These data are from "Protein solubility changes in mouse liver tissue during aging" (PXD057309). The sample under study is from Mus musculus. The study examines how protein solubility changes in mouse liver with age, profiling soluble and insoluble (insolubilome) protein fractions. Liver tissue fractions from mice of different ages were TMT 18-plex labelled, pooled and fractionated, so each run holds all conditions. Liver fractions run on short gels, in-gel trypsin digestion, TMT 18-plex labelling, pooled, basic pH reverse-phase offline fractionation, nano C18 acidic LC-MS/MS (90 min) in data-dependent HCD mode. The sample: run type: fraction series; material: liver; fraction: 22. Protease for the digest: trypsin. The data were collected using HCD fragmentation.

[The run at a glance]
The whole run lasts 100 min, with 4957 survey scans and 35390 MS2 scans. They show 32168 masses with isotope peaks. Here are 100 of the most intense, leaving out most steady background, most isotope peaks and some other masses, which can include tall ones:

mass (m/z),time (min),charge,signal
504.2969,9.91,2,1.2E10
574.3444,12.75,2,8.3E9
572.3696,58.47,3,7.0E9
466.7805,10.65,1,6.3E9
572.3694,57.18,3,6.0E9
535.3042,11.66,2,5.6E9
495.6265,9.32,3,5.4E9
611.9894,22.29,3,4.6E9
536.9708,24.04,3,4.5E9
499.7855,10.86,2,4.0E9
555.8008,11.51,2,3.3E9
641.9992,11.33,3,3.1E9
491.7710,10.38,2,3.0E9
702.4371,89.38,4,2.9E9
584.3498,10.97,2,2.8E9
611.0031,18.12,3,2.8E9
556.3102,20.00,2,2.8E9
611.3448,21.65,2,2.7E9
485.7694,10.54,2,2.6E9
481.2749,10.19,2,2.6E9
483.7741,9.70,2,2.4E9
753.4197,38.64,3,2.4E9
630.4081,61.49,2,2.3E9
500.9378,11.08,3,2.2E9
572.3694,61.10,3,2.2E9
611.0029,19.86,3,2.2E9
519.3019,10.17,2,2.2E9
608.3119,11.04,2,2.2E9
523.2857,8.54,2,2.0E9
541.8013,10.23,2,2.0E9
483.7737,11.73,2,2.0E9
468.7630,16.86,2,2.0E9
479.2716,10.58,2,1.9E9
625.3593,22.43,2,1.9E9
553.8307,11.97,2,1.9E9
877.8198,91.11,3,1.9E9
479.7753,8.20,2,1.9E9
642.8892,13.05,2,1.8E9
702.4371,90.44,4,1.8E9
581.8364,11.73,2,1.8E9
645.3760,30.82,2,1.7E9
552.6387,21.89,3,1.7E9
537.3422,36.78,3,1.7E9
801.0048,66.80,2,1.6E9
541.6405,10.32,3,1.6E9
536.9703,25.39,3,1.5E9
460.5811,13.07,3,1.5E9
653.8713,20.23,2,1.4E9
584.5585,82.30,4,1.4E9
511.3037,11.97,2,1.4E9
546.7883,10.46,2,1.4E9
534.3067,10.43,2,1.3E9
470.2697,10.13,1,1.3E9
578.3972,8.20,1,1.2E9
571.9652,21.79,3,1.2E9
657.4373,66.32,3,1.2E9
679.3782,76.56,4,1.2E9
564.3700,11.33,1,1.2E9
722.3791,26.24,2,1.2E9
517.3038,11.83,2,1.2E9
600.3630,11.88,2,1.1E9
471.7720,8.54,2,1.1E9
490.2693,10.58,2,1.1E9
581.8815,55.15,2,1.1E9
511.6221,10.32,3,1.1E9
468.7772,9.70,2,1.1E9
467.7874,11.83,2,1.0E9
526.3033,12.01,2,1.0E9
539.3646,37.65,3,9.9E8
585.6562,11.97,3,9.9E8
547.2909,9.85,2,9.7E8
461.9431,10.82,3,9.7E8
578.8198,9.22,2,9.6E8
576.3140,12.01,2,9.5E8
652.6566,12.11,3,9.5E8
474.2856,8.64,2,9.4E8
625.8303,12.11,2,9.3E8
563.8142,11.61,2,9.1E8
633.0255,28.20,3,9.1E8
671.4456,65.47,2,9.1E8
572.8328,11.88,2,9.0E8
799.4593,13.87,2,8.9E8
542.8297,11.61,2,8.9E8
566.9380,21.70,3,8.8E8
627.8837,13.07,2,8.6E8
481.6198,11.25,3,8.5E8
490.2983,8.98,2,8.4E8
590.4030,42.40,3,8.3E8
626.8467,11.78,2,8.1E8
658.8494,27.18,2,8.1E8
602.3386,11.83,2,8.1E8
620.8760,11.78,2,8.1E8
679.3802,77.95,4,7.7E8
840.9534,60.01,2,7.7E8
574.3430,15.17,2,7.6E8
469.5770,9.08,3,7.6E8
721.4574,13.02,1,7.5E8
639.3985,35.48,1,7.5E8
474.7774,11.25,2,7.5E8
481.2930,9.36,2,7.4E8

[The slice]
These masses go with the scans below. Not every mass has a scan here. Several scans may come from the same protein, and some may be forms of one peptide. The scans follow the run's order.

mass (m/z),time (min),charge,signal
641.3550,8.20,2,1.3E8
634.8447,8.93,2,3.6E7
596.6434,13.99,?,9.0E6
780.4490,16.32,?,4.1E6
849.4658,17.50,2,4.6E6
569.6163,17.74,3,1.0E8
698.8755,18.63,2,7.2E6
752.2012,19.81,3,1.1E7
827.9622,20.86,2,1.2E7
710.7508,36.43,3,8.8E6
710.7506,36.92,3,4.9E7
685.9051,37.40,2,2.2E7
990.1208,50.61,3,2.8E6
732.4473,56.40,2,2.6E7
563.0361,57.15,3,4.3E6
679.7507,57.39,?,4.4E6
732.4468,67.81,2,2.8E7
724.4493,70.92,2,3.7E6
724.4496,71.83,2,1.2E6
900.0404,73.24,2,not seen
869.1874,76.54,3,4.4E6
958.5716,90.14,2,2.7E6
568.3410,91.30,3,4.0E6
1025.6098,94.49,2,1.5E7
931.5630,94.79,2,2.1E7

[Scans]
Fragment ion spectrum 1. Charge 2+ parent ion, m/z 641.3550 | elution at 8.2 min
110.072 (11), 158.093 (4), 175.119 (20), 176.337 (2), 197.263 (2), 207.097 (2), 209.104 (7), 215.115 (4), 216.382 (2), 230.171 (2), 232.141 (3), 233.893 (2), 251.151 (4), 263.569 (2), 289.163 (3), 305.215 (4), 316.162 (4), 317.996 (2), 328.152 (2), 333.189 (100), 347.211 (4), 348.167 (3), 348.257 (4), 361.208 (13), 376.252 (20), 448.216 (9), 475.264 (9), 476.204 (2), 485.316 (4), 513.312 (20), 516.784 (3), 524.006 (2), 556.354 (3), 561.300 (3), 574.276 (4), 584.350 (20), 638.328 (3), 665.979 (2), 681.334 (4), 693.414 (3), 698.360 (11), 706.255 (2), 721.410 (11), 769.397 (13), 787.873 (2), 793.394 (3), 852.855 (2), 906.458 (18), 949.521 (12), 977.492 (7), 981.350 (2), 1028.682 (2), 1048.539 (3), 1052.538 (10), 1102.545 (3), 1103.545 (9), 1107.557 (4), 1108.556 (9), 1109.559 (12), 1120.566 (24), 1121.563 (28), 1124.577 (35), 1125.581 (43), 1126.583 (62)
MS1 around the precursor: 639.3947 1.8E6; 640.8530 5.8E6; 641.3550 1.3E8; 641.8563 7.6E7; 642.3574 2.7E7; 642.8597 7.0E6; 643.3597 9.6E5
Leading candidate: [TMTpro]-AHAHLDTGR
Conf.: 0.99
Identified fragments: {"175.119": "y1", "232.141": "y2", "333.189": "y3", "448.216": "y4", "561.300": "y5", "698.360": "y6", "769.397": "y7", "906.458": "y8", "376.252": "b1", "513.312": "b2", "584.350": "b3", "721.410": "b4", "361.208": "b4^2", "949.521": "b6", "475.264": "b6^2", "158.093": "y1-NH3", "215.115": "y2-NH3", "316.162": "y3-NH3", "681.334": "y6-NH3", "516.784": "b7-H2O^2", "348.257": "a1", "485.316": "a2", "556.354": "a3", "693.414": "a4", "209.104": "HA internal", "251.151": "HL internal", "110.072": "H immonium", "305.215": "tag ion"}

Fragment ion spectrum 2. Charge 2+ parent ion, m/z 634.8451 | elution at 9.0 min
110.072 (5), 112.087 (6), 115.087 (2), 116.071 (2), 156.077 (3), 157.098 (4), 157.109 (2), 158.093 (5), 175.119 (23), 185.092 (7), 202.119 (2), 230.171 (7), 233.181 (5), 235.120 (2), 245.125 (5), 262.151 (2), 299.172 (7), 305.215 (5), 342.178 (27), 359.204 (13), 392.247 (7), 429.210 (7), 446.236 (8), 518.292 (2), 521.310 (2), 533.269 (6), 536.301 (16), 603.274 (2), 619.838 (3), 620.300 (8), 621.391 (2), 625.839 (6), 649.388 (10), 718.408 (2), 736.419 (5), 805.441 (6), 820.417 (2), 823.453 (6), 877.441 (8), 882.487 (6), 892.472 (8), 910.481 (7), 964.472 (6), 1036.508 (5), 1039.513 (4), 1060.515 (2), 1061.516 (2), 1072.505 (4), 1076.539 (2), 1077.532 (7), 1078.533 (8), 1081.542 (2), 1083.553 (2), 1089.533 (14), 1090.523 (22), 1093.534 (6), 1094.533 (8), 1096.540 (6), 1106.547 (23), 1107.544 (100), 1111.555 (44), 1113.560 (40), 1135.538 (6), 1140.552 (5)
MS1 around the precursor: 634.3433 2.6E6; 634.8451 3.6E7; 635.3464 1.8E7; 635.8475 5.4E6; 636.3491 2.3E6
Leading candidate: [TMTpro]-SGSISSSPSR
Conf.: 0.99
Identified fragments: {"175.119": "y1", "262.151": "y2", "359.204": "y3", "446.236": "y4", "533.269": "y5", "620.300": "y6", "820.417": "y8", "877.441": "y9", "392.247": "b1", "536.301": "b3", "649.388": "b4", "736.419": "b5", "823.453": "b6", "910.481": "b7", "157.109": "y1-H2O", "158.093": "y1-NH3", "245.125": "y2-NH3", "342.178": "y3-NH3", "429.210": "y4-NH3", "603.274": "y6-NH3", "518.292": "b3-H2O", "718.408": "b5-H2O", "805.441": "b6-H2O", "892.472": "b7-H2O", "621.391": "a4", "882.487": "a7", "625.839": "parent-H2O^2", "112.087": "R-NH3 immonium", "305.215": "tag ion"}

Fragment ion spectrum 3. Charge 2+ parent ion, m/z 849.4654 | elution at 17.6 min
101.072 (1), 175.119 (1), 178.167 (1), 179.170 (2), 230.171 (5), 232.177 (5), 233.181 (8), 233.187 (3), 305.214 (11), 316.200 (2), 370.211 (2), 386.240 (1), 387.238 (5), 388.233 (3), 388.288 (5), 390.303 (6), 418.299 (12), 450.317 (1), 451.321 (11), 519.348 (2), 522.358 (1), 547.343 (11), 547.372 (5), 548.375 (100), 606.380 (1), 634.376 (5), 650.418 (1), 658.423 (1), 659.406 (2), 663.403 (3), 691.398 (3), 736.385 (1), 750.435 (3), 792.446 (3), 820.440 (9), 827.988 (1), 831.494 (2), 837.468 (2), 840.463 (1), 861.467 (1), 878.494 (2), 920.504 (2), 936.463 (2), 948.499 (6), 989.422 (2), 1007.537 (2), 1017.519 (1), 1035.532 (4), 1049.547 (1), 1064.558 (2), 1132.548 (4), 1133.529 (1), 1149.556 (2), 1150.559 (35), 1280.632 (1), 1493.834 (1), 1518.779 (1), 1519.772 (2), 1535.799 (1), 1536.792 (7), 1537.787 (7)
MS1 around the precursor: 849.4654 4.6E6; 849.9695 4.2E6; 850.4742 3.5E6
Leading candidate: [TMTpro]-LESGEQSDPK[TMTpro]
Conf.: 0.99
Identified fragments: {"451.321": "y1", "548.375": "y2", "663.403": "y3", "750.435": "y4", "878.494": "y5", "1007.537": "y6", "1064.558": "y7", "1280.632": "y9", "418.299": "b1", "547.343": "b2", "634.376": "b3", "691.398": "b4", "820.440": "b5", "948.499": "b6", "1035.532": "b7", "1150.559": "b8", "861.467": "y5-NH3", "1017.519": "b7-H2O", "1132.548": "b8-H2O", "1133.529": "b8-NH3", "390.303": "a1", "519.348": "a2", "606.380": "a3", "792.446": "a5", "920.504": "a6", "840.463": "parent-H2O^2", "101.072": "Q immonium", "305.214": "tag ion"}
Likely interfering peptide: [TMTpro]-QSSEAEIQAK[TMTpro]/2 at m/z 849.98, with y2 522.358, y3 650.418, b4 736.385, b6 936.463, b7 1049.547

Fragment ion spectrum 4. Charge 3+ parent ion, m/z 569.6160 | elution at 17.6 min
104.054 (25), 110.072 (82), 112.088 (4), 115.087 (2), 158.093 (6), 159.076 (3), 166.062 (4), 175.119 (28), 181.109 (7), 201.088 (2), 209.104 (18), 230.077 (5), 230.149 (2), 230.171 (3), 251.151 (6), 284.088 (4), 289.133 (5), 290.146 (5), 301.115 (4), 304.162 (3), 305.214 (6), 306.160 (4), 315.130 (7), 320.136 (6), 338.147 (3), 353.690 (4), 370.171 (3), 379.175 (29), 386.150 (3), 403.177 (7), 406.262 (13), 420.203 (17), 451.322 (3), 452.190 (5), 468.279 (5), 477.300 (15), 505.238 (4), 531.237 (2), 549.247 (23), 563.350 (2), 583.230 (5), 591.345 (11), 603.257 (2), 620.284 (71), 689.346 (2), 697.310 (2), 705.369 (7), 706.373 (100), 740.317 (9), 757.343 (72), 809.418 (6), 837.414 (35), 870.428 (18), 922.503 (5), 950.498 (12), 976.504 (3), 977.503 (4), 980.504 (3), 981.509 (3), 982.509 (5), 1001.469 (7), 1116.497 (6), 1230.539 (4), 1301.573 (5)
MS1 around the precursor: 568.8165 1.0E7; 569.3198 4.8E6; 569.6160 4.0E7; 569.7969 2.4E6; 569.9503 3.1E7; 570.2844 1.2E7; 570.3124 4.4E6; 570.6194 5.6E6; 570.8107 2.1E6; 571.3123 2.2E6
Leading candidate: [TMTpro]-TANDMIHAENMR
Conf.: 0.99
Identified fragments: {"175.119": "y1", "306.160": "y2", "420.203": "y3", "549.247": "y4", "620.284": "y5", "757.343": "y6", "379.175": "y6^2", "870.428": "y7", "1001.469": "y8", "1116.497": "y9", "1230.539": "y10", "1301.573": "y11", "406.262": "b1", "477.300": "b2", "591.345": "b3", "706.373": "b4", "837.414": "b5", "950.498": "b6", "158.093": "y1-NH3", "289.133": "y2-NH3", "403.177": "y3-NH3", "531.237": "y4-H2O", "603.257": "y5-NH3", "740.317": "y6-NH3", "370.171": "y6-H2O^2", "689.346": "b4-NH3", "563.350": "a3", "809.418": "a5", "922.503": "a6", "181.109": "HA-CO internal", "201.088": "AE internal", "209.104": "HA internal", "230.077": "ND internal", "251.151": "IH internal", "301.115": "AND internal", "315.130": "AEN internal", "320.136": "HAE-H2O internal", "338.147": "HAE internal", "452.190": "HAEN internal", "104.054": "M immonium", "110.072": "H immonium", "112.088": "R-NH3 immonium", "305.214": "tag ion"}

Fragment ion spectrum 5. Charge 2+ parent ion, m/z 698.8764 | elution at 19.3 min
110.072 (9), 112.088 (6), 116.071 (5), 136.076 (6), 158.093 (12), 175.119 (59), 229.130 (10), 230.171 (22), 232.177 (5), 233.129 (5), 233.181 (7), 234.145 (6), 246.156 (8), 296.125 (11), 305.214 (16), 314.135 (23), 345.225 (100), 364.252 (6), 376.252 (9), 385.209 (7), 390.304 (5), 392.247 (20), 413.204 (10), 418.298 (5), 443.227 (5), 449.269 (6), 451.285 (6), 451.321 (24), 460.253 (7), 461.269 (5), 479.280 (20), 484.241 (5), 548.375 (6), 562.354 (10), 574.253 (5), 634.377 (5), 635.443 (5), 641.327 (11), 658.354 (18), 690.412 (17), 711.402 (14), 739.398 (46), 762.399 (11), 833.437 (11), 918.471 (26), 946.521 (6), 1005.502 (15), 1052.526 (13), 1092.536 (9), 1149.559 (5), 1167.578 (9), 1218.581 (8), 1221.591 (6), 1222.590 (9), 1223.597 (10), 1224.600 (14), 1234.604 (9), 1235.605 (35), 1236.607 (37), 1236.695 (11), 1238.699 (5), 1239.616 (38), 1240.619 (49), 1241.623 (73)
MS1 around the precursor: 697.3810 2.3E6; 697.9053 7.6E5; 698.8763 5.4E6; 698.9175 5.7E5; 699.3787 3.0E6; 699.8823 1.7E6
Leading candidate: [TMTpro]-SSPYPTDVAR
Conf.: 0.99
Identified fragments: {"175.119": "y1", "246.156": "y2", "345.225": "y3", "460.253": "y4", "658.354": "y6", "918.471": "y8", "1005.502": "y9", "392.247": "b1", "479.280": "b2", "739.398": "b4", "1052.526": "b7", "158.093": "y1-NH3", "229.130": "y2-NH3", "443.227": "y4-NH3", "641.327": "y6-NH3", "461.269": "b2-H2O", "364.252": "a1", "451.285": "a2", "711.402": "a4", "296.125": "PTD-H2O internal", "314.135": "PTD internal", "413.204": "PTDV internal", "484.241": "PTDVA internal", "574.253": "PYPTD internal", "112.088": "R-NH3 immonium", "136.076": "Y immonium", "305.214": "tag ion"}

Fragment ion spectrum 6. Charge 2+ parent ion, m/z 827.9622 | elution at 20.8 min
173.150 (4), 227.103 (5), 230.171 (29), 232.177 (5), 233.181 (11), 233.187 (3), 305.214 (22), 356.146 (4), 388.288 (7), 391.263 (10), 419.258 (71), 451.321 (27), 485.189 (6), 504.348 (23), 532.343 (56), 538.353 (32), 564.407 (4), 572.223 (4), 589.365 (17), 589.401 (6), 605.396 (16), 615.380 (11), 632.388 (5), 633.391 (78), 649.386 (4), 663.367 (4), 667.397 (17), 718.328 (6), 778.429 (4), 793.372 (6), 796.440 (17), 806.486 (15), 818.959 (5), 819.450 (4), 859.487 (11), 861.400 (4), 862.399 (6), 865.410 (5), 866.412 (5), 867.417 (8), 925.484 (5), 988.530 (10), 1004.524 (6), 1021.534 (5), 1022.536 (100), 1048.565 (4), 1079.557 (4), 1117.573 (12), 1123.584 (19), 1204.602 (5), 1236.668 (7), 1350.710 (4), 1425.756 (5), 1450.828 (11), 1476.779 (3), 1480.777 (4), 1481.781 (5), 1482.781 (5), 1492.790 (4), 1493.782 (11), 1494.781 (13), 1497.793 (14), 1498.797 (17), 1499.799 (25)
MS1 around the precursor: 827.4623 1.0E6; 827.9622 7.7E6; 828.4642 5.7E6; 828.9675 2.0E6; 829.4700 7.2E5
Leading candidate: [TMTpro]-NLTPEEESK[TMTpro]
Conf.: 0.99
Identified fragments: {"451.321": "y1", "538.353": "y2", "667.397": "y3", "796.440": "y4", "925.484": "y5", "1022.536": "y6", "1123.584": "y7", "1236.668": "y8", "419.258": "b1", "532.343": "b2", "633.391": "b3", "859.487": "b5", "988.530": "b6", "1117.573": "b7", "1204.602": "b8", "649.386": "y3-H2O", "778.429": "y4-H2O", "1004.524": "y6-H2O", "615.380": "b3-H2O", "391.263": "a1", "504.348": "a2", "605.396": "a3", "818.959": "parent-H2O^2", "819.450": "parent-NH3^2", "227.103": "PE internal", "356.146": "PEE internal", "485.189": "PEEE internal", "572.223": "PEEES internal", "305.214": "tag ion"}

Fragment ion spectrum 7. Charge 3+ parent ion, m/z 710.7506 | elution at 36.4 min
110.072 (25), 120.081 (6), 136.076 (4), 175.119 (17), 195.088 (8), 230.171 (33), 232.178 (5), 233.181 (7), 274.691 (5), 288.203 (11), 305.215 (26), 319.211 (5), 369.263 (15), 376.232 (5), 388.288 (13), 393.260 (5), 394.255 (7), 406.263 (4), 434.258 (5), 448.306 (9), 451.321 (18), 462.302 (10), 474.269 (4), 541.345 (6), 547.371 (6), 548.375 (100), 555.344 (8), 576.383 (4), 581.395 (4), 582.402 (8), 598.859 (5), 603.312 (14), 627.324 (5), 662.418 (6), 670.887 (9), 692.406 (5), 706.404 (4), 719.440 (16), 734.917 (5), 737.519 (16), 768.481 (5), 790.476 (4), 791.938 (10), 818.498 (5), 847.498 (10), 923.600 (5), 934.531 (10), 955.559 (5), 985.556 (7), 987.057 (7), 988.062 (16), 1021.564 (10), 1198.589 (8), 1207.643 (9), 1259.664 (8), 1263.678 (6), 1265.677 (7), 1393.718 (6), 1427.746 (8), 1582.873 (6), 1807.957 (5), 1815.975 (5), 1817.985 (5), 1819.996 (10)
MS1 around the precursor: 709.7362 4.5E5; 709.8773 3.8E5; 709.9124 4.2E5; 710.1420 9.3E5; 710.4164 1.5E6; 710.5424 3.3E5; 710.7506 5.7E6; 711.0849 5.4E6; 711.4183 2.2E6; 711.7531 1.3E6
Leading candidate: [TMTpro]-K[TMTpro]WWSSGAGNPK[TMTpro]
Conf.: 0.99
Identified fragments: {"451.321": "y1", "548.375": "y2", "274.691": "y2^2", "662.418": "y3", "719.440": "y4", "790.476": "y5", "847.498": "y6", "934.531": "y7", "1021.564": "y8", "1207.643": "y9", "1393.718": "y10", "737.519": "b1", "369.263": "b1^2", "923.600": "b2", "462.302": "b2^2", "555.344": "b3^2", "598.859": "b4^2", "670.887": "b6^2", "706.404": "b7^2", "734.917": "b8^2", "1582.873": "b9", "791.938": "b9^2", "305.215": "tag ion"}

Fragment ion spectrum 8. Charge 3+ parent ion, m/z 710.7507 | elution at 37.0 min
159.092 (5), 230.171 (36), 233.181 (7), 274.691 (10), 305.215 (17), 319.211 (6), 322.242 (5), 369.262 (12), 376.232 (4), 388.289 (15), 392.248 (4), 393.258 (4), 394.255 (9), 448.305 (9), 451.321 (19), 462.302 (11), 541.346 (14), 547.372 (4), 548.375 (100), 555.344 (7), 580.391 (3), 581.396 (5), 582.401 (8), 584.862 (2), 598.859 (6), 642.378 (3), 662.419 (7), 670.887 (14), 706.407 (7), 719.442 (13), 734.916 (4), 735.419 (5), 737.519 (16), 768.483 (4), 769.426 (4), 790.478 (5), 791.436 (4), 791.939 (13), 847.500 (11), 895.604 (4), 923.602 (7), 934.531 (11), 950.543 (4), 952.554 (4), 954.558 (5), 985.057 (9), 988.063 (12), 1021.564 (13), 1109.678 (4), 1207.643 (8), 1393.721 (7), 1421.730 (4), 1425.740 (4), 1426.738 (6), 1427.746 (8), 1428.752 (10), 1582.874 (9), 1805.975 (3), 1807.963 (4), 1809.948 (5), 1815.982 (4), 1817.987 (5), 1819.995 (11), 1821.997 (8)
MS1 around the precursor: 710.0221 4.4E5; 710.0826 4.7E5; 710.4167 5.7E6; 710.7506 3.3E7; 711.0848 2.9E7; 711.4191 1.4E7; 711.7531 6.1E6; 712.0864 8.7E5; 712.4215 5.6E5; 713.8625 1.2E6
The same precursor as scan 7. The peaks in common include scan 7's y3, y4, y5, y6, y7, y8, y9 and y10.
Leading candidate: [TMTpro]-K[TMTpro]WWSSGAGNPK[TMTpro]
Conf.: 0.99
Identified fragments: {"451.321": "y1", "548.375": "y2", "274.691": "y2^2", "662.419": "y3", "719.442": "y4", "790.478": "y5", "847.500": "y6", "934.531": "y7", "1021.564": "y8", "1207.643": "y9", "1393.721": "y10", "737.519": "b1", "369.262": "b1^2", "923.602": "b2", "462.302": "b2^2", "1109.678": "b3", "555.344": "b3^2", "598.859": "b4^2", "642.378": "b5^2", "670.887": "b6^2", "706.407": "b7^2", "734.916": "b8^2", "1582.874": "b9", "791.939": "b9^2", "895.604": "a2", "159.092": "W immonium", "305.215": "tag ion", "735.419": "b8^2 13C"}

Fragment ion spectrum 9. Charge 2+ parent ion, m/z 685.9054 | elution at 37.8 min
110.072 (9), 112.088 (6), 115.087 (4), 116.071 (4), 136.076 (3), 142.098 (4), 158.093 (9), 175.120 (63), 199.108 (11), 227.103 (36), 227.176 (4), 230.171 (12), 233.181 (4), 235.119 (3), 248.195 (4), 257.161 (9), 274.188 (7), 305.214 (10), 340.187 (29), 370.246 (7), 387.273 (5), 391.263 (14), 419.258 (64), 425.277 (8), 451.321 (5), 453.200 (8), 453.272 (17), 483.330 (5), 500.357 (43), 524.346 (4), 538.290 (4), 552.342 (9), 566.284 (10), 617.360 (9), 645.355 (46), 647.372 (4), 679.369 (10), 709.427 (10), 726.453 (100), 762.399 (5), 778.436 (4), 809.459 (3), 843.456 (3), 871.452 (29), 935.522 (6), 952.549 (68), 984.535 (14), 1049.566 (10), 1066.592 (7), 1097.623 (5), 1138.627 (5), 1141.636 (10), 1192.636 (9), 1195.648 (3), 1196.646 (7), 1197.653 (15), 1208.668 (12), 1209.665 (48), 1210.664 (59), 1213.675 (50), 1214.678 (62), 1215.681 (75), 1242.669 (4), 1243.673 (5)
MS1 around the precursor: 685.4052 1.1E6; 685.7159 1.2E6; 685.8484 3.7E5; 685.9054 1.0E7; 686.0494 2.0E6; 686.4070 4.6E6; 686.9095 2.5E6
Leading candidate: [TMTpro]-NPEPELLVR
Conf.: 0.99
Identified fragments: {"175.120": "y1", "274.188": "y2", "387.273": "y3", "500.357": "y4", "726.453": "y6", "952.549": "y8", "419.258": "b1", "645.355": "b3", "871.452": "b5", "984.535": "b6", "1097.623": "b7", "158.093": "y1-NH3", "257.161": "y2-NH3", "370.246": "y3-NH3", "483.330": "y4-NH3", "709.427": "y6-NH3", "935.522": "y8-NH3", "391.263": "a1", "617.360": "a3", "843.456": "a5", "199.108": "PE-CO internal", "227.103": "PE internal", "227.176": "LL internal", "340.187": "PEL internal", "453.200": "PEPE internal", "453.272": "PELL internal", "552.342": "PELLV internal", "566.284": "PEPEL internal", "679.369": "PEPELL internal", "112.088": "R-NH3 immonium", "305.214": "tag ion"}

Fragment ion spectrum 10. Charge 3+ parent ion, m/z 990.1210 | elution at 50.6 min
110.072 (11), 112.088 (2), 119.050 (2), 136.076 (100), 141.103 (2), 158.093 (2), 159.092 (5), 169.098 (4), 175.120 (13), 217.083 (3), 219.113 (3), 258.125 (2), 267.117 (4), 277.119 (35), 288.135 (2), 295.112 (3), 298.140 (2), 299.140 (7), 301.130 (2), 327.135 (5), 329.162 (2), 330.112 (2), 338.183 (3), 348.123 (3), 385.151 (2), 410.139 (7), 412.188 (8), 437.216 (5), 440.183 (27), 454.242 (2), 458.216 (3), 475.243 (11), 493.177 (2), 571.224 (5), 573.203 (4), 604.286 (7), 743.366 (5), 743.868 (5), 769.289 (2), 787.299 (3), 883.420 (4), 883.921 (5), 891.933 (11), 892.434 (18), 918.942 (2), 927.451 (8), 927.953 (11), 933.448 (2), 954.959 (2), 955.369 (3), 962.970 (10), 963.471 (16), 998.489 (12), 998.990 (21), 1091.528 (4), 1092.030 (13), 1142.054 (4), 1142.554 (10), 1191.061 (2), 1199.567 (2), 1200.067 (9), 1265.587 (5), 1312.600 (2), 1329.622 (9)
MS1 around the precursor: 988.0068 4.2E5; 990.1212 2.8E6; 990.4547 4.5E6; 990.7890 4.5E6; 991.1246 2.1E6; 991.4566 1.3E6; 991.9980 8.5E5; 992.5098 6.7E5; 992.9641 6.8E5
Leading candidate: [Acetyl]-AYYMDTWAAAPAERPANNSLEEHYR
Conf.: 0.99
Identified fragments: {"175.120": "y1", "338.183": "y2", "475.243": "y3", "604.286": "y4", "933.448": "y7", "1329.622": "y11", "743.366": "y12^2", "891.933": "y15^2", "927.451": "y16^2", "962.970": "y17^2", "998.489": "y18^2", "1091.528": "y19^2", "1142.054": "y20^2", "1199.567": "y21^2", "277.119": "b2", "440.183": "b3", "571.224": "b4", "787.299": "b6", "158.093": "y1-NH3", "458.216": "y3-NH3", "1312.600": "y11-NH3", "883.420": "y15-NH3^2", "918.942": "y16-NH3^2", "1191.061": "y21-NH3^2", "769.289": "b6-H2O", "955.369": "b7-H2O", "412.188": "a3", "141.103": "AP-CO internal", "169.098": "AP internal", "217.083": "DT internal", "258.125": "WA internal", "267.117": "YM-CO internal", "288.135": "TW internal", "295.112": "YM internal", "298.140": "PAE internal", "299.140": "YY-CO internal", "301.130": "HY internal", "327.135": "YY internal", "329.162": "WAA internal", "330.112": "MDT-H2O internal", "348.123": "MDT internal", "410.139": "YMD internal", "454.242": "PAER internal", "573.203": "YYMD internal", "110.072": "H immonium", "112.088": "R-NH3 immonium", "136.076": "Y immonium", "159.092": "W immonium", "743.868": "y12^2 13C", "883.921": "y15-NH3^2 13C", "892.434": "y15^2 13C", "927.953": "y16^2 13C", "963.471": "y17^2 13C", "998.990": "y18^2 13C"}

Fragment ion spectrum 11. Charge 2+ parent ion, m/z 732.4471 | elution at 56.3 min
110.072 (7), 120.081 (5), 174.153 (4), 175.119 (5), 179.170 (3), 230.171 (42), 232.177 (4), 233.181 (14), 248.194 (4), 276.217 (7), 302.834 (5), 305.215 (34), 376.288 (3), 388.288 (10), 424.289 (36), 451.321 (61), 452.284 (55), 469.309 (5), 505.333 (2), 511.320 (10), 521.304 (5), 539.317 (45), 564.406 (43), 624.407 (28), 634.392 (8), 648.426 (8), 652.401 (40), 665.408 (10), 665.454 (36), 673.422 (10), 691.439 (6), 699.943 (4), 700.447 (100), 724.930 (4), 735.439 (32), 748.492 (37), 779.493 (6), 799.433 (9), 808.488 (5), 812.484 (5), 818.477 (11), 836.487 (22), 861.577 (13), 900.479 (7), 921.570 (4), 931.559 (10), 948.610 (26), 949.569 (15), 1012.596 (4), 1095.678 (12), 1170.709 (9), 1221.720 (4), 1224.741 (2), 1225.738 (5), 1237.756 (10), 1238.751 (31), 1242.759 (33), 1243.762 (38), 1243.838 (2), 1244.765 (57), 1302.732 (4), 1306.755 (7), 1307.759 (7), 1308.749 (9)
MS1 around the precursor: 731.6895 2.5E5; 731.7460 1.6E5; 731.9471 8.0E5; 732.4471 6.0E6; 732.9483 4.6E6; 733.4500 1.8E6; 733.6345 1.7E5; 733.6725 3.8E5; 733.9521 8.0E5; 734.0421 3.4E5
Leading candidate: [TMTpro]-FSLM[Oxidation]TLK[TMTpro]
Conf.: 0.99
Identified fragments: {"451.321": "y1", "564.406": "y2", "665.454": "y3", "812.484": "y4", "1012.596": "y6", "452.284": "b1", "539.317": "b2", "652.401": "b3", "799.433": "b4", "900.479": "b5", "648.426": "y3-NH3", "748.492": "y4-CH4SO", "861.577": "y5-CH4SO", "948.610": "y6-CH4SO", "521.304": "b2-H2O", "634.392": "b3-H2O", "735.439": "b4-CH4SO", "836.487": "b5-CH4SO", "949.569": "b6-CH4SO", "424.289": "a1", "511.320": "a2", "624.407": "a3", "700.447": "parent-CH4SO^2", "120.081": "F immonium", "305.215": "tag ion"}

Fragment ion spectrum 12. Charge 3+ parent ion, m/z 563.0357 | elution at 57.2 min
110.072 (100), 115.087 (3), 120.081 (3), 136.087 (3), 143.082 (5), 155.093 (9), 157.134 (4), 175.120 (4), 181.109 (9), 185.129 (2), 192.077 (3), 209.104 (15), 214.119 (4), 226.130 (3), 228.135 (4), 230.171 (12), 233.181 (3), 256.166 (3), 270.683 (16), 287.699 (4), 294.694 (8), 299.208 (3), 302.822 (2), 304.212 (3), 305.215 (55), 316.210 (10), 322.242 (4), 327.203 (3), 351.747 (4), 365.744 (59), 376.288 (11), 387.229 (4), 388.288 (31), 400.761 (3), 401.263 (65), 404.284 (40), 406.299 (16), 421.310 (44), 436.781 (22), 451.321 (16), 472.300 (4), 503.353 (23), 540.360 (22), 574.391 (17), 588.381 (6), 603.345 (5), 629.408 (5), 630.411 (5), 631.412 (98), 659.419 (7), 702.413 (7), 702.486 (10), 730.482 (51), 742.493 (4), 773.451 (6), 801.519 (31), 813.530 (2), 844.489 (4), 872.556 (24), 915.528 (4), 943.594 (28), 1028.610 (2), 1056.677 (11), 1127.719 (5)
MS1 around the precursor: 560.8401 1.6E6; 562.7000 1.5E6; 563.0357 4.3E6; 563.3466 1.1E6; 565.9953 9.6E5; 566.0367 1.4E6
Leading candidate: [TMTpro]-LRNLARAHK[TMTpro]
Conf.: 0.90
Identified fragments: {"451.321": "y1", "588.381": "y2", "294.694": "y2^2", "659.419": "y3", "574.391": "b2", "287.699": "b2^2", "801.519": "b4", "401.263": "b4^2", "872.556": "b5", "436.781": "b5^2", "110.072": "H immonium"}

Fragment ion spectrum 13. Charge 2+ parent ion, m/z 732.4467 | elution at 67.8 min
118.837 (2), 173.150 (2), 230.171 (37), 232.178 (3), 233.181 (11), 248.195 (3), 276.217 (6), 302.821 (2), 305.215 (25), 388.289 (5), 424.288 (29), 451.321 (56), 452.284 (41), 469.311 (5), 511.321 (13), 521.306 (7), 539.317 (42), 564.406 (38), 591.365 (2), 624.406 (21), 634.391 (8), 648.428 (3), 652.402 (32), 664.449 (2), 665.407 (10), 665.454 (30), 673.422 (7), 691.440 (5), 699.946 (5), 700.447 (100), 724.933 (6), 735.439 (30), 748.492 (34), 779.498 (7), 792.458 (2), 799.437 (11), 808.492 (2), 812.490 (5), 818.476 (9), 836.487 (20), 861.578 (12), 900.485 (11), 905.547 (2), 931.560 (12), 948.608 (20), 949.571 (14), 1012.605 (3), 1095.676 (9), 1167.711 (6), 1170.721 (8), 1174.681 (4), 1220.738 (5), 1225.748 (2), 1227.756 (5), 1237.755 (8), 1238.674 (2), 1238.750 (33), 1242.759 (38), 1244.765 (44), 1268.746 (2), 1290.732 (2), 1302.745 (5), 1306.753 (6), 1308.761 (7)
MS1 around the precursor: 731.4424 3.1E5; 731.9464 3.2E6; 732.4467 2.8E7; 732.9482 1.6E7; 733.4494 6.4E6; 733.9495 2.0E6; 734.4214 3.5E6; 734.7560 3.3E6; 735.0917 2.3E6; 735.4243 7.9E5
Same precursor as scan 11, but 12 min later. The peaks in common include scan 11's b3, b4, b5, y1, y2, y3, y4 and y6.
Leading candidate: [TMTpro]-FSLM[Oxidation]TLK[TMTpro]
Conf.: 0.99
Identified fragments: {"451.321": "y1", "564.406": "y2", "665.454": "y3", "812.490": "y4", "1012.605": "y6", "452.284": "b1", "539.317": "b2", "652.402": "b3", "799.437": "b4", "900.485": "b5", "648.428": "y3-NH3", "748.492": "y4-CH4SO", "861.578": "y5-CH4SO", "948.608": "y6-CH4SO", "521.306": "b2-H2O", "634.391": "b3-H2O", "735.439": "b4-CH4SO", "836.487": "b5-CH4SO", "949.571": "b6-CH4SO", "424.288": "a1", "511.321": "a2", "624.406": "a3", "700.447": "parent-CH4SO^2", "305.215": "tag ion"}

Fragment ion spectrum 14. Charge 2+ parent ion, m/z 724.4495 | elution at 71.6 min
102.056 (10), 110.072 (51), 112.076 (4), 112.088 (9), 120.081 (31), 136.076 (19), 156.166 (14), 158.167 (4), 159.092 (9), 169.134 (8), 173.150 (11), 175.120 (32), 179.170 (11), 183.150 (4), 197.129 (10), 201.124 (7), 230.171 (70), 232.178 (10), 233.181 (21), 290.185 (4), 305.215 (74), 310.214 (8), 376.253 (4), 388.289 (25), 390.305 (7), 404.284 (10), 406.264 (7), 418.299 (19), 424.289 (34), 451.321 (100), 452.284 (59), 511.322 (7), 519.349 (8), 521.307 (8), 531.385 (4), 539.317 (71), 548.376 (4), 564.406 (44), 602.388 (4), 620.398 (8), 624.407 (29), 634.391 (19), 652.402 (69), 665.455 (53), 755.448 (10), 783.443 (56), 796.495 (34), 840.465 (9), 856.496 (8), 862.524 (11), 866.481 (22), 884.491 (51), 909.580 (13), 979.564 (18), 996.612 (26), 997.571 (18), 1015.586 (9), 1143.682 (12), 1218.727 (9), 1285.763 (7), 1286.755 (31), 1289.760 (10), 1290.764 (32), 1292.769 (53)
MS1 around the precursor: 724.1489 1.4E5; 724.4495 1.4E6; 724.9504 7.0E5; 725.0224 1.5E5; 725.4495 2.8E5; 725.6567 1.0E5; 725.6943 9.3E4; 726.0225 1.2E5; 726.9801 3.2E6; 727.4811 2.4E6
Relative to scan 13, this peptide measures about 15.99 Da lighter. The peaks in common include scan 13's b1, b2, b3, y1, y2 and y3. Moved by the same mass: scan 13's b4 to 783.443, b5 to 884.491, y4 to 796.495, y6 to 996.612.
Leading candidate: [TMTpro]-FSLMTLK[TMTpro]
Conf.: 0.99
Identified fragments: {"451.321": "y1", "564.406": "y2", "665.455": "y3", "796.495": "y4", "909.580": "y5", "996.612": "y6", "452.284": "b1", "539.317": "b2", "652.402": "b3", "783.443": "b4", "884.491": "b5", "997.571": "b6", "521.307": "b2-H2O", "634.391": "b3-H2O", "866.481": "b5-H2O", "979.564": "b6-H2O", "424.289": "a1", "511.322": "a2", "624.407": "a3", "755.448": "a4", "856.496": "a5", "201.124": "SL internal", "120.081": "F immonium", "305.215": "tag ion"}

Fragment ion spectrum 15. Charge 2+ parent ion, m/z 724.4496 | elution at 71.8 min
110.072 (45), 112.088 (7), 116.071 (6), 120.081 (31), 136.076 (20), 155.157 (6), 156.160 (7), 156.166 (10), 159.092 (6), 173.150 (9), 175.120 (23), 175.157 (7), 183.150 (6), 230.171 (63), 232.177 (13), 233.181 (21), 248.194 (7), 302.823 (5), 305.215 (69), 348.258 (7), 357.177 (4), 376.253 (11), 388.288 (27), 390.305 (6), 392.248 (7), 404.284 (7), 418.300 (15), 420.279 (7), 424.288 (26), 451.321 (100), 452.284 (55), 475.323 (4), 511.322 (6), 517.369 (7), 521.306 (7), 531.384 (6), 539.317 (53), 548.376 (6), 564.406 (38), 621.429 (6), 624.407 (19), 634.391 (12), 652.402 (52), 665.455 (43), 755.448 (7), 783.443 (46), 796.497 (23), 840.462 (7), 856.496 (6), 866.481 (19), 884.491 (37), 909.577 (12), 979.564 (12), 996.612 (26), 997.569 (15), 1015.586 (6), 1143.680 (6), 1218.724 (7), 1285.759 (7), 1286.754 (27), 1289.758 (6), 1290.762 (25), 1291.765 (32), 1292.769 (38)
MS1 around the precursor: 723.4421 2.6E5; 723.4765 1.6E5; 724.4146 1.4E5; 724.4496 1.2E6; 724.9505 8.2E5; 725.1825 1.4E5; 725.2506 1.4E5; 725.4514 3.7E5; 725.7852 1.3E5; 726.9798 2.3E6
Same precursor as scan 14 and at about the same time. The peaks in common include that scan's b5, b6, y1, y2, y3, y4, y5 and y6.
Leading candidate: [TMTpro]-FSLMTLK[TMTpro]
Conf.: 0.99
Identified fragments: {"451.321": "y1", "564.406": "y2", "665.455": "y3", "796.497": "y4", "909.577": "y5", "996.612": "y6", "452.284": "b1", "539.317": "b2", "652.402": "b3", "783.443": "b4", "884.491": "b5", "997.569": "b6", "521.306": "b2-H2O", "634.391": "b3-H2O", "866.481": "b5-H2O", "979.564": "b6-H2O", "424.288": "a1", "511.322": "a2", "624.407": "a3", "755.448": "a4", "856.496": "a5", "120.081": "F immonium", "305.215": "tag ion"}

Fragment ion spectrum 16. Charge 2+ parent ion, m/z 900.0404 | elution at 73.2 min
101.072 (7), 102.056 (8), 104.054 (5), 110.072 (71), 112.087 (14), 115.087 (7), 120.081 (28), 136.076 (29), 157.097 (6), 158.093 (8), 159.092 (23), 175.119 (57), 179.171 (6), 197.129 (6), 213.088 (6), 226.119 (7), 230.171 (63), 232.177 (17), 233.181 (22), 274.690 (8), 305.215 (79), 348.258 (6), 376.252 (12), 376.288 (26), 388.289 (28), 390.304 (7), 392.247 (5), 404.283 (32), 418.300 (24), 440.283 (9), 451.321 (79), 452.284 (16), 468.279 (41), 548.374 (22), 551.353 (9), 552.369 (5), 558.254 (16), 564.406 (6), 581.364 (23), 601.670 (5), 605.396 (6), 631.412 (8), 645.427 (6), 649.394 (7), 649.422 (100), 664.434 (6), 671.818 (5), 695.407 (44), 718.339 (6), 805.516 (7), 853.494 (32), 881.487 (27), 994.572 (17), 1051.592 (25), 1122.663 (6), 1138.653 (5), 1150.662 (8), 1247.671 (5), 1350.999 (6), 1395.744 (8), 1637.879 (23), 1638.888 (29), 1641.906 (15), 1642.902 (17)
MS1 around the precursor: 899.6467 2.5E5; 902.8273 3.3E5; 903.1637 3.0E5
Leading candidate: [TMTpro]-YLNWIGVPTK[TMTpro]
Conf.: 0.99
Identified fragments: {"451.321": "y1", "552.369": "y2", "649.422": "y3", "805.516": "y5", "468.279": "b1", "581.364": "b2", "695.407": "b3", "881.487": "b4", "994.572": "b5", "1051.592": "b6", "1150.662": "b7", "631.412": "y3-H2O", "440.283": "a1", "853.494": "a4", "1122.663": "a7", "136.076": "Y immonium", "159.092": "W immonium", "305.215": "tag ion"}

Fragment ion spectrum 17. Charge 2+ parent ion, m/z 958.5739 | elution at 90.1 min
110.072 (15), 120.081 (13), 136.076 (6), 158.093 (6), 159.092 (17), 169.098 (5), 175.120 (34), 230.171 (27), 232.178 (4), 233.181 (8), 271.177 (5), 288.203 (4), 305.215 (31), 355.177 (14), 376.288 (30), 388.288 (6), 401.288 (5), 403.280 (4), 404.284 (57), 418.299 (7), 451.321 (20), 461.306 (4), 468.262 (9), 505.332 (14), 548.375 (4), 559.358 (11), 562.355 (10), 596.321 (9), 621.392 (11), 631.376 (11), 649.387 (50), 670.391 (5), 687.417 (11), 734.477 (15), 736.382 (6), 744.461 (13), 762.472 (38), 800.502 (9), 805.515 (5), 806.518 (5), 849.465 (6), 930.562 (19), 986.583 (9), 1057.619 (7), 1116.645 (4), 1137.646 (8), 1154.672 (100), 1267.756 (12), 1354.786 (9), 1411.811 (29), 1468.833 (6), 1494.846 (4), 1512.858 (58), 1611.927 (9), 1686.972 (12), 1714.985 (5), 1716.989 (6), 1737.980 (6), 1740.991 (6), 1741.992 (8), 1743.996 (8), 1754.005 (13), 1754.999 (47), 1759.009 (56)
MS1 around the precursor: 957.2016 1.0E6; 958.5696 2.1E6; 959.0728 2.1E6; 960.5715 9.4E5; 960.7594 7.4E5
Leading candidate: [TMTpro]-VTGSIPAWLQGTLLR
Conf.: 0.99
Identified fragments: {"175.120": "y1", "288.203": "y2", "401.288": "y3", "559.358": "y5", "687.417": "y6", "800.502": "y7", "986.583": "y8", "1057.619": "y9", "1154.672": "y10", "1267.756": "y11", "1354.786": "y12", "1411.811": "y13", "1512.858": "y14", "404.284": "b1", "505.332": "b2", "562.355": "b3", "649.387": "b4", "762.472": "b5", "930.562": "b7", "1116.645": "b8", "158.093": "y1-NH3", "271.177": "y2-NH3", "670.391": "y6-NH3", "1137.646": "y10-NH3", "1494.846": "y14-H2O", "631.376": "b4-H2O", "744.461": "b5-H2O", "376.288": "a1", "621.392": "a4", "734.477": "a5", "169.098": "PA internal", "355.177": "PAW internal", "468.262": "IPAW internal", "596.321": "PAWLQ internal", "159.092": "W immonium", "305.215": "tag ion"}

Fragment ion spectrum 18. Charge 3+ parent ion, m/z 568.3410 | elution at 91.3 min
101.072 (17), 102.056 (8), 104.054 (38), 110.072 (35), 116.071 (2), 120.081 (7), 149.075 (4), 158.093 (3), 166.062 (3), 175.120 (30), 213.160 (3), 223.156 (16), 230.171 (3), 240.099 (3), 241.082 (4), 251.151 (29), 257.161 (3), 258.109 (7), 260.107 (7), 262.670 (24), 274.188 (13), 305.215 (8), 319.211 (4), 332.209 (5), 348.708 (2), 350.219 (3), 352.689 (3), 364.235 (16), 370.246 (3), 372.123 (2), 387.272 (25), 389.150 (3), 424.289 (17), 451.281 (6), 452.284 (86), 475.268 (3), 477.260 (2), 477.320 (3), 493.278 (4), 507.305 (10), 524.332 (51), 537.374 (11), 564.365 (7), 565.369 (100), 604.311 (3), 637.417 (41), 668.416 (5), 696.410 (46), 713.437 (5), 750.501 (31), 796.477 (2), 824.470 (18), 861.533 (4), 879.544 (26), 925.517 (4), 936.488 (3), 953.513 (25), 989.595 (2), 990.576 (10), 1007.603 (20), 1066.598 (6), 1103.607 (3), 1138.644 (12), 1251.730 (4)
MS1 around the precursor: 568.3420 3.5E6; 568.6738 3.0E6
Leading candidate: [TMTpro]-FIMQELLHIVR
Conf.: 0.99
Identified fragments: {"175.120": "y1", "274.188": "y2", "387.272": "y3", "524.332": "y4", "262.670": "y4^2", "637.417": "y5", "319.211": "y5^2", "750.501": "y6", "879.544": "y7", "1007.603": "y8", "1138.644": "y9", "1251.730": "y10", "452.284": "b1", "565.369": "b2", "696.410": "b3", "824.470": "b4", "953.513": "b5", "1066.598": "b6", "158.093": "y1-NH3", "257.161": "y2-NH3", "370.246": "y3-NH3", "507.305": "y4-NH3", "861.533": "y7-H2O", "989.595": "y8-H2O", "990.576": "y8-NH3", "936.488": "b5-NH3", "424.289": "a1", "537.374": "a2", "668.416": "a3", "796.477": "a4", "925.517": "a5", "213.160": "IV internal", "223.156": "LH-CO internal", "240.099": "QE-H2O internal", "251.151": "LH internal", "258.109": "QE internal", "260.107": "MQ internal", "350.219": "HIV internal", "364.235": "LLH internal", "389.150": "MQE internal", "477.320": "LLHI internal", "493.278": "ELLH internal", "101.072": "Q immonium", "102.056": "E immonium", "104.054": "M immonium", "110.072": "H immonium", "120.081": "F immonium", "305.215": "tag ion"}

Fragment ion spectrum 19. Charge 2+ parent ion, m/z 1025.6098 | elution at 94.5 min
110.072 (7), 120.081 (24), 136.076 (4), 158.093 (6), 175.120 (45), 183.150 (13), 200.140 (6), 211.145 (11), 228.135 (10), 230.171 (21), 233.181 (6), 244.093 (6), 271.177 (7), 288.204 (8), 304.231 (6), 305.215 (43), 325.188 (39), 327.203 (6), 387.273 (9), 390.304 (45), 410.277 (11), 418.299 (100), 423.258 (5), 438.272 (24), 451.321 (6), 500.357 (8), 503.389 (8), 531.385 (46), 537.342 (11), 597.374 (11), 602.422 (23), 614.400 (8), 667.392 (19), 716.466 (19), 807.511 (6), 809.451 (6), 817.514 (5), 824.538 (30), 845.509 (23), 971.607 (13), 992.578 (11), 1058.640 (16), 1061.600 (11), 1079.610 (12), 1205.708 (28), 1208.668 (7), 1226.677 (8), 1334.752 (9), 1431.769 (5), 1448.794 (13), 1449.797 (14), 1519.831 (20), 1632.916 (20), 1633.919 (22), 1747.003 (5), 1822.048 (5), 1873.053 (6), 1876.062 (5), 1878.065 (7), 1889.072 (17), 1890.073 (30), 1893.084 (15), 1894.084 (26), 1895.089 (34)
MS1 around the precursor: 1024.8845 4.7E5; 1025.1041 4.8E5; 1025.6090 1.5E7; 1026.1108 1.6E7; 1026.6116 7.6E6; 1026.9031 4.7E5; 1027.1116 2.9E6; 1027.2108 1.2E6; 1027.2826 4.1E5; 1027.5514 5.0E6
Leading candidate: [TMTpro]-LLANEFSFPINIVLR
Conf.: 0.99
Identified fragments: {"175.120": "y1", "288.204": "y2", "387.273": "y3", "500.357": "y4", "614.400": "y5", "824.538": "y7", "971.607": "y8", "1058.640": "y9", "1205.708": "y10", "1334.752": "y11", "1448.794": "y12", "1519.831": "y13", "1632.916": "y14", "418.299": "b1", "531.385": "b2", "602.422": "b3", "716.466": "b4", "845.509": "b5", "992.578": "b6", "1079.610": "b7", "1226.677": "b8", "158.093": "y1-NH3", "271.177": "y2-NH3", "597.374": "y5-NH3", "807.511": "y7-NH3", "1431.769": "y12-NH3", "1061.600": "b7-H2O", "1208.668": "b8-H2O", "390.304": "a1", "503.389": "a2", "817.514": "a5", "183.150": "PI-CO internal", "200.140": "IN-CO internal", "211.145": "PI internal", "228.135": "IN internal", "244.093": "NE internal", "325.188": "PIN internal", "327.203": "NIV internal", "438.272": "PINI internal", "537.342": "PINIV internal", "120.081": "F immonium", "305.215": "tag ion", "1449.797": "y12 13C", "1633.919": "y14 13C"}

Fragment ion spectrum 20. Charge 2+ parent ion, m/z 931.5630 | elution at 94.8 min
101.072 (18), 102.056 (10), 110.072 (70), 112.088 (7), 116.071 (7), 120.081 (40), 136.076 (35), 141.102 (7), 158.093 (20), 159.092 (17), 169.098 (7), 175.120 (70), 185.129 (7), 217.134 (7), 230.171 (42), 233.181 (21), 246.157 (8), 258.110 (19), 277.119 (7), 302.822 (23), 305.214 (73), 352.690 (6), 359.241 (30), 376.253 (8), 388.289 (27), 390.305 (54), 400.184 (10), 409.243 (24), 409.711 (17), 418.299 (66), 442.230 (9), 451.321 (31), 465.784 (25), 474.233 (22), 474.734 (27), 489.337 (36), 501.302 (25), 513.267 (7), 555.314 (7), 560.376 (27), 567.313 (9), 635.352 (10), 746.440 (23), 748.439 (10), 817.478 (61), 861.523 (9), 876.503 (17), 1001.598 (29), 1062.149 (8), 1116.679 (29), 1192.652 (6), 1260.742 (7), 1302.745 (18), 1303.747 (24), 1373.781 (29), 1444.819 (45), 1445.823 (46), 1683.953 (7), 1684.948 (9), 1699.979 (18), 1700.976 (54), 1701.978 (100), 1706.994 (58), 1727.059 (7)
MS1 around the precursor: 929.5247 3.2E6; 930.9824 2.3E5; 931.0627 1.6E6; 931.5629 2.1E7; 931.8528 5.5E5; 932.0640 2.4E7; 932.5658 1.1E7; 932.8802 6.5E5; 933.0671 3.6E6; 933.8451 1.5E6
Leading candidate: [TMTpro]-IAAGEAIALLFELAR
Conf.: 0.99
Identified fragments: {"175.120": "y1", "246.157": "y2", "359.241": "y3", "635.352": "y5", "748.439": "y6", "861.523": "y7", "1116.679": "y10", "1302.745": "y12", "1373.781": "y13", "1444.819": "y14", "418.299": "b1", "489.337": "b2", "560.376": "b3", "746.440": "b5", "817.478": "b6", "1001.598": "b8", "158.093": "y1-NH3", "390.305": "a1", "258.110": "AGE internal", "102.056": "E immonium", "112.088": "R-NH3 immonium", "120.081": "F immonium", "305.214": "tag ion", "1303.747": "y12 13C", "1445.823": "y14 13C"}

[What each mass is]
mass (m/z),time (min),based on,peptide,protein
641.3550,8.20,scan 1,[TMTpro]-AHAHLDTGR,Ganab
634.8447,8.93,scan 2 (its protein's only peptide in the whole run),[TMTpro]-SGSISSSPSR,Lbr (rests on one peptide)
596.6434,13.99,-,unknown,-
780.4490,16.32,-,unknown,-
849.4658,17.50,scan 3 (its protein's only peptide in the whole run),[TMTpro]-LESGEQSDPK[TMTpro],Tcof1 (rests on one peptide)
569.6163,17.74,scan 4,[TMTpro]-TANDMIHAENMR,Msn
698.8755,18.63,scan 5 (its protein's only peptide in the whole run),[TMTpro]-SSPYPTDVAR,Ogdh (rests on one peptide)
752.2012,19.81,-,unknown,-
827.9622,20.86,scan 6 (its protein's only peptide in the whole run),[TMTpro]-NLTPEEESK[TMTpro],Phactr4 (rests on one peptide)
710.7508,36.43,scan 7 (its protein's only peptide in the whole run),[TMTpro]-K[TMTpro]WWSSGAGNPK[TMTpro],Acad11 (rests on one peptide)
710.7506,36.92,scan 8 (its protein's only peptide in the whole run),[TMTpro]-K[TMTpro]WWSSGAGNPK[TMTpro],Acad11 (rests on one peptide)
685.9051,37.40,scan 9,[TMTpro]-NPEPELLVR,Ganab
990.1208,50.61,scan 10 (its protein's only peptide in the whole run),[Acetyl]-AYYMDTWAAAPAERPANNSLEEHYR,Parp9 (rests on one peptide)
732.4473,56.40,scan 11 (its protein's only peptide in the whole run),[TMTpro]-FSLM[Oxidation]TLK[TMTpro],Cyp2c23 (rests on one peptide)
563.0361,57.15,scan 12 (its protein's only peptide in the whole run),[TMTpro]-LRNLARAHK[TMTpro],Rrs1 (rests on one peptide)
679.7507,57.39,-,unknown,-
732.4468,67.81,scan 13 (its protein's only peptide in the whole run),[TMTpro]-FSLM[Oxidation]TLK[TMTpro],Cyp2c23 (rests on one peptide)
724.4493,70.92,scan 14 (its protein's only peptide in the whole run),[TMTpro]-FSLMTLK[TMTpro],Cyp2c23 (rests on one peptide)
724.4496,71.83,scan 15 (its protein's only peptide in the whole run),[TMTpro]-FSLMTLK[TMTpro],Cyp2c23 (rests on one peptide)
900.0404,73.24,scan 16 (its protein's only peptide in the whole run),[TMTpro]-YLNWIGVPTK[TMTpro],Pfkfb2 (rests on one peptide)
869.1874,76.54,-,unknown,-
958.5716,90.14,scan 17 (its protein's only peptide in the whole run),[TMTpro]-VTGSIPAWLQGTLLR,Bco1 (rests on one peptide)
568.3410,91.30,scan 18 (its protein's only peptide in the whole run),[TMTpro]-FIMQELLHIVR,Ipo8 (rests on one peptide)
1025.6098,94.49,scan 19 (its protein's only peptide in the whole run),[TMTpro]-LLANEFSFPINIVLR,Pm20d1 (rests on one peptide)
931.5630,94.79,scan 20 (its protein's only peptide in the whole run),[TMTpro]-IAAGEAIALLFELAR,Ifrd2 (rests on one peptide)

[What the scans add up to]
- Scans 1 and 9: 2 peptides of Neutral alpha-glucosidase AB (Ganab, Q8BHN3). These scans cover residues 654-662 and 675-683 of its 944 residues.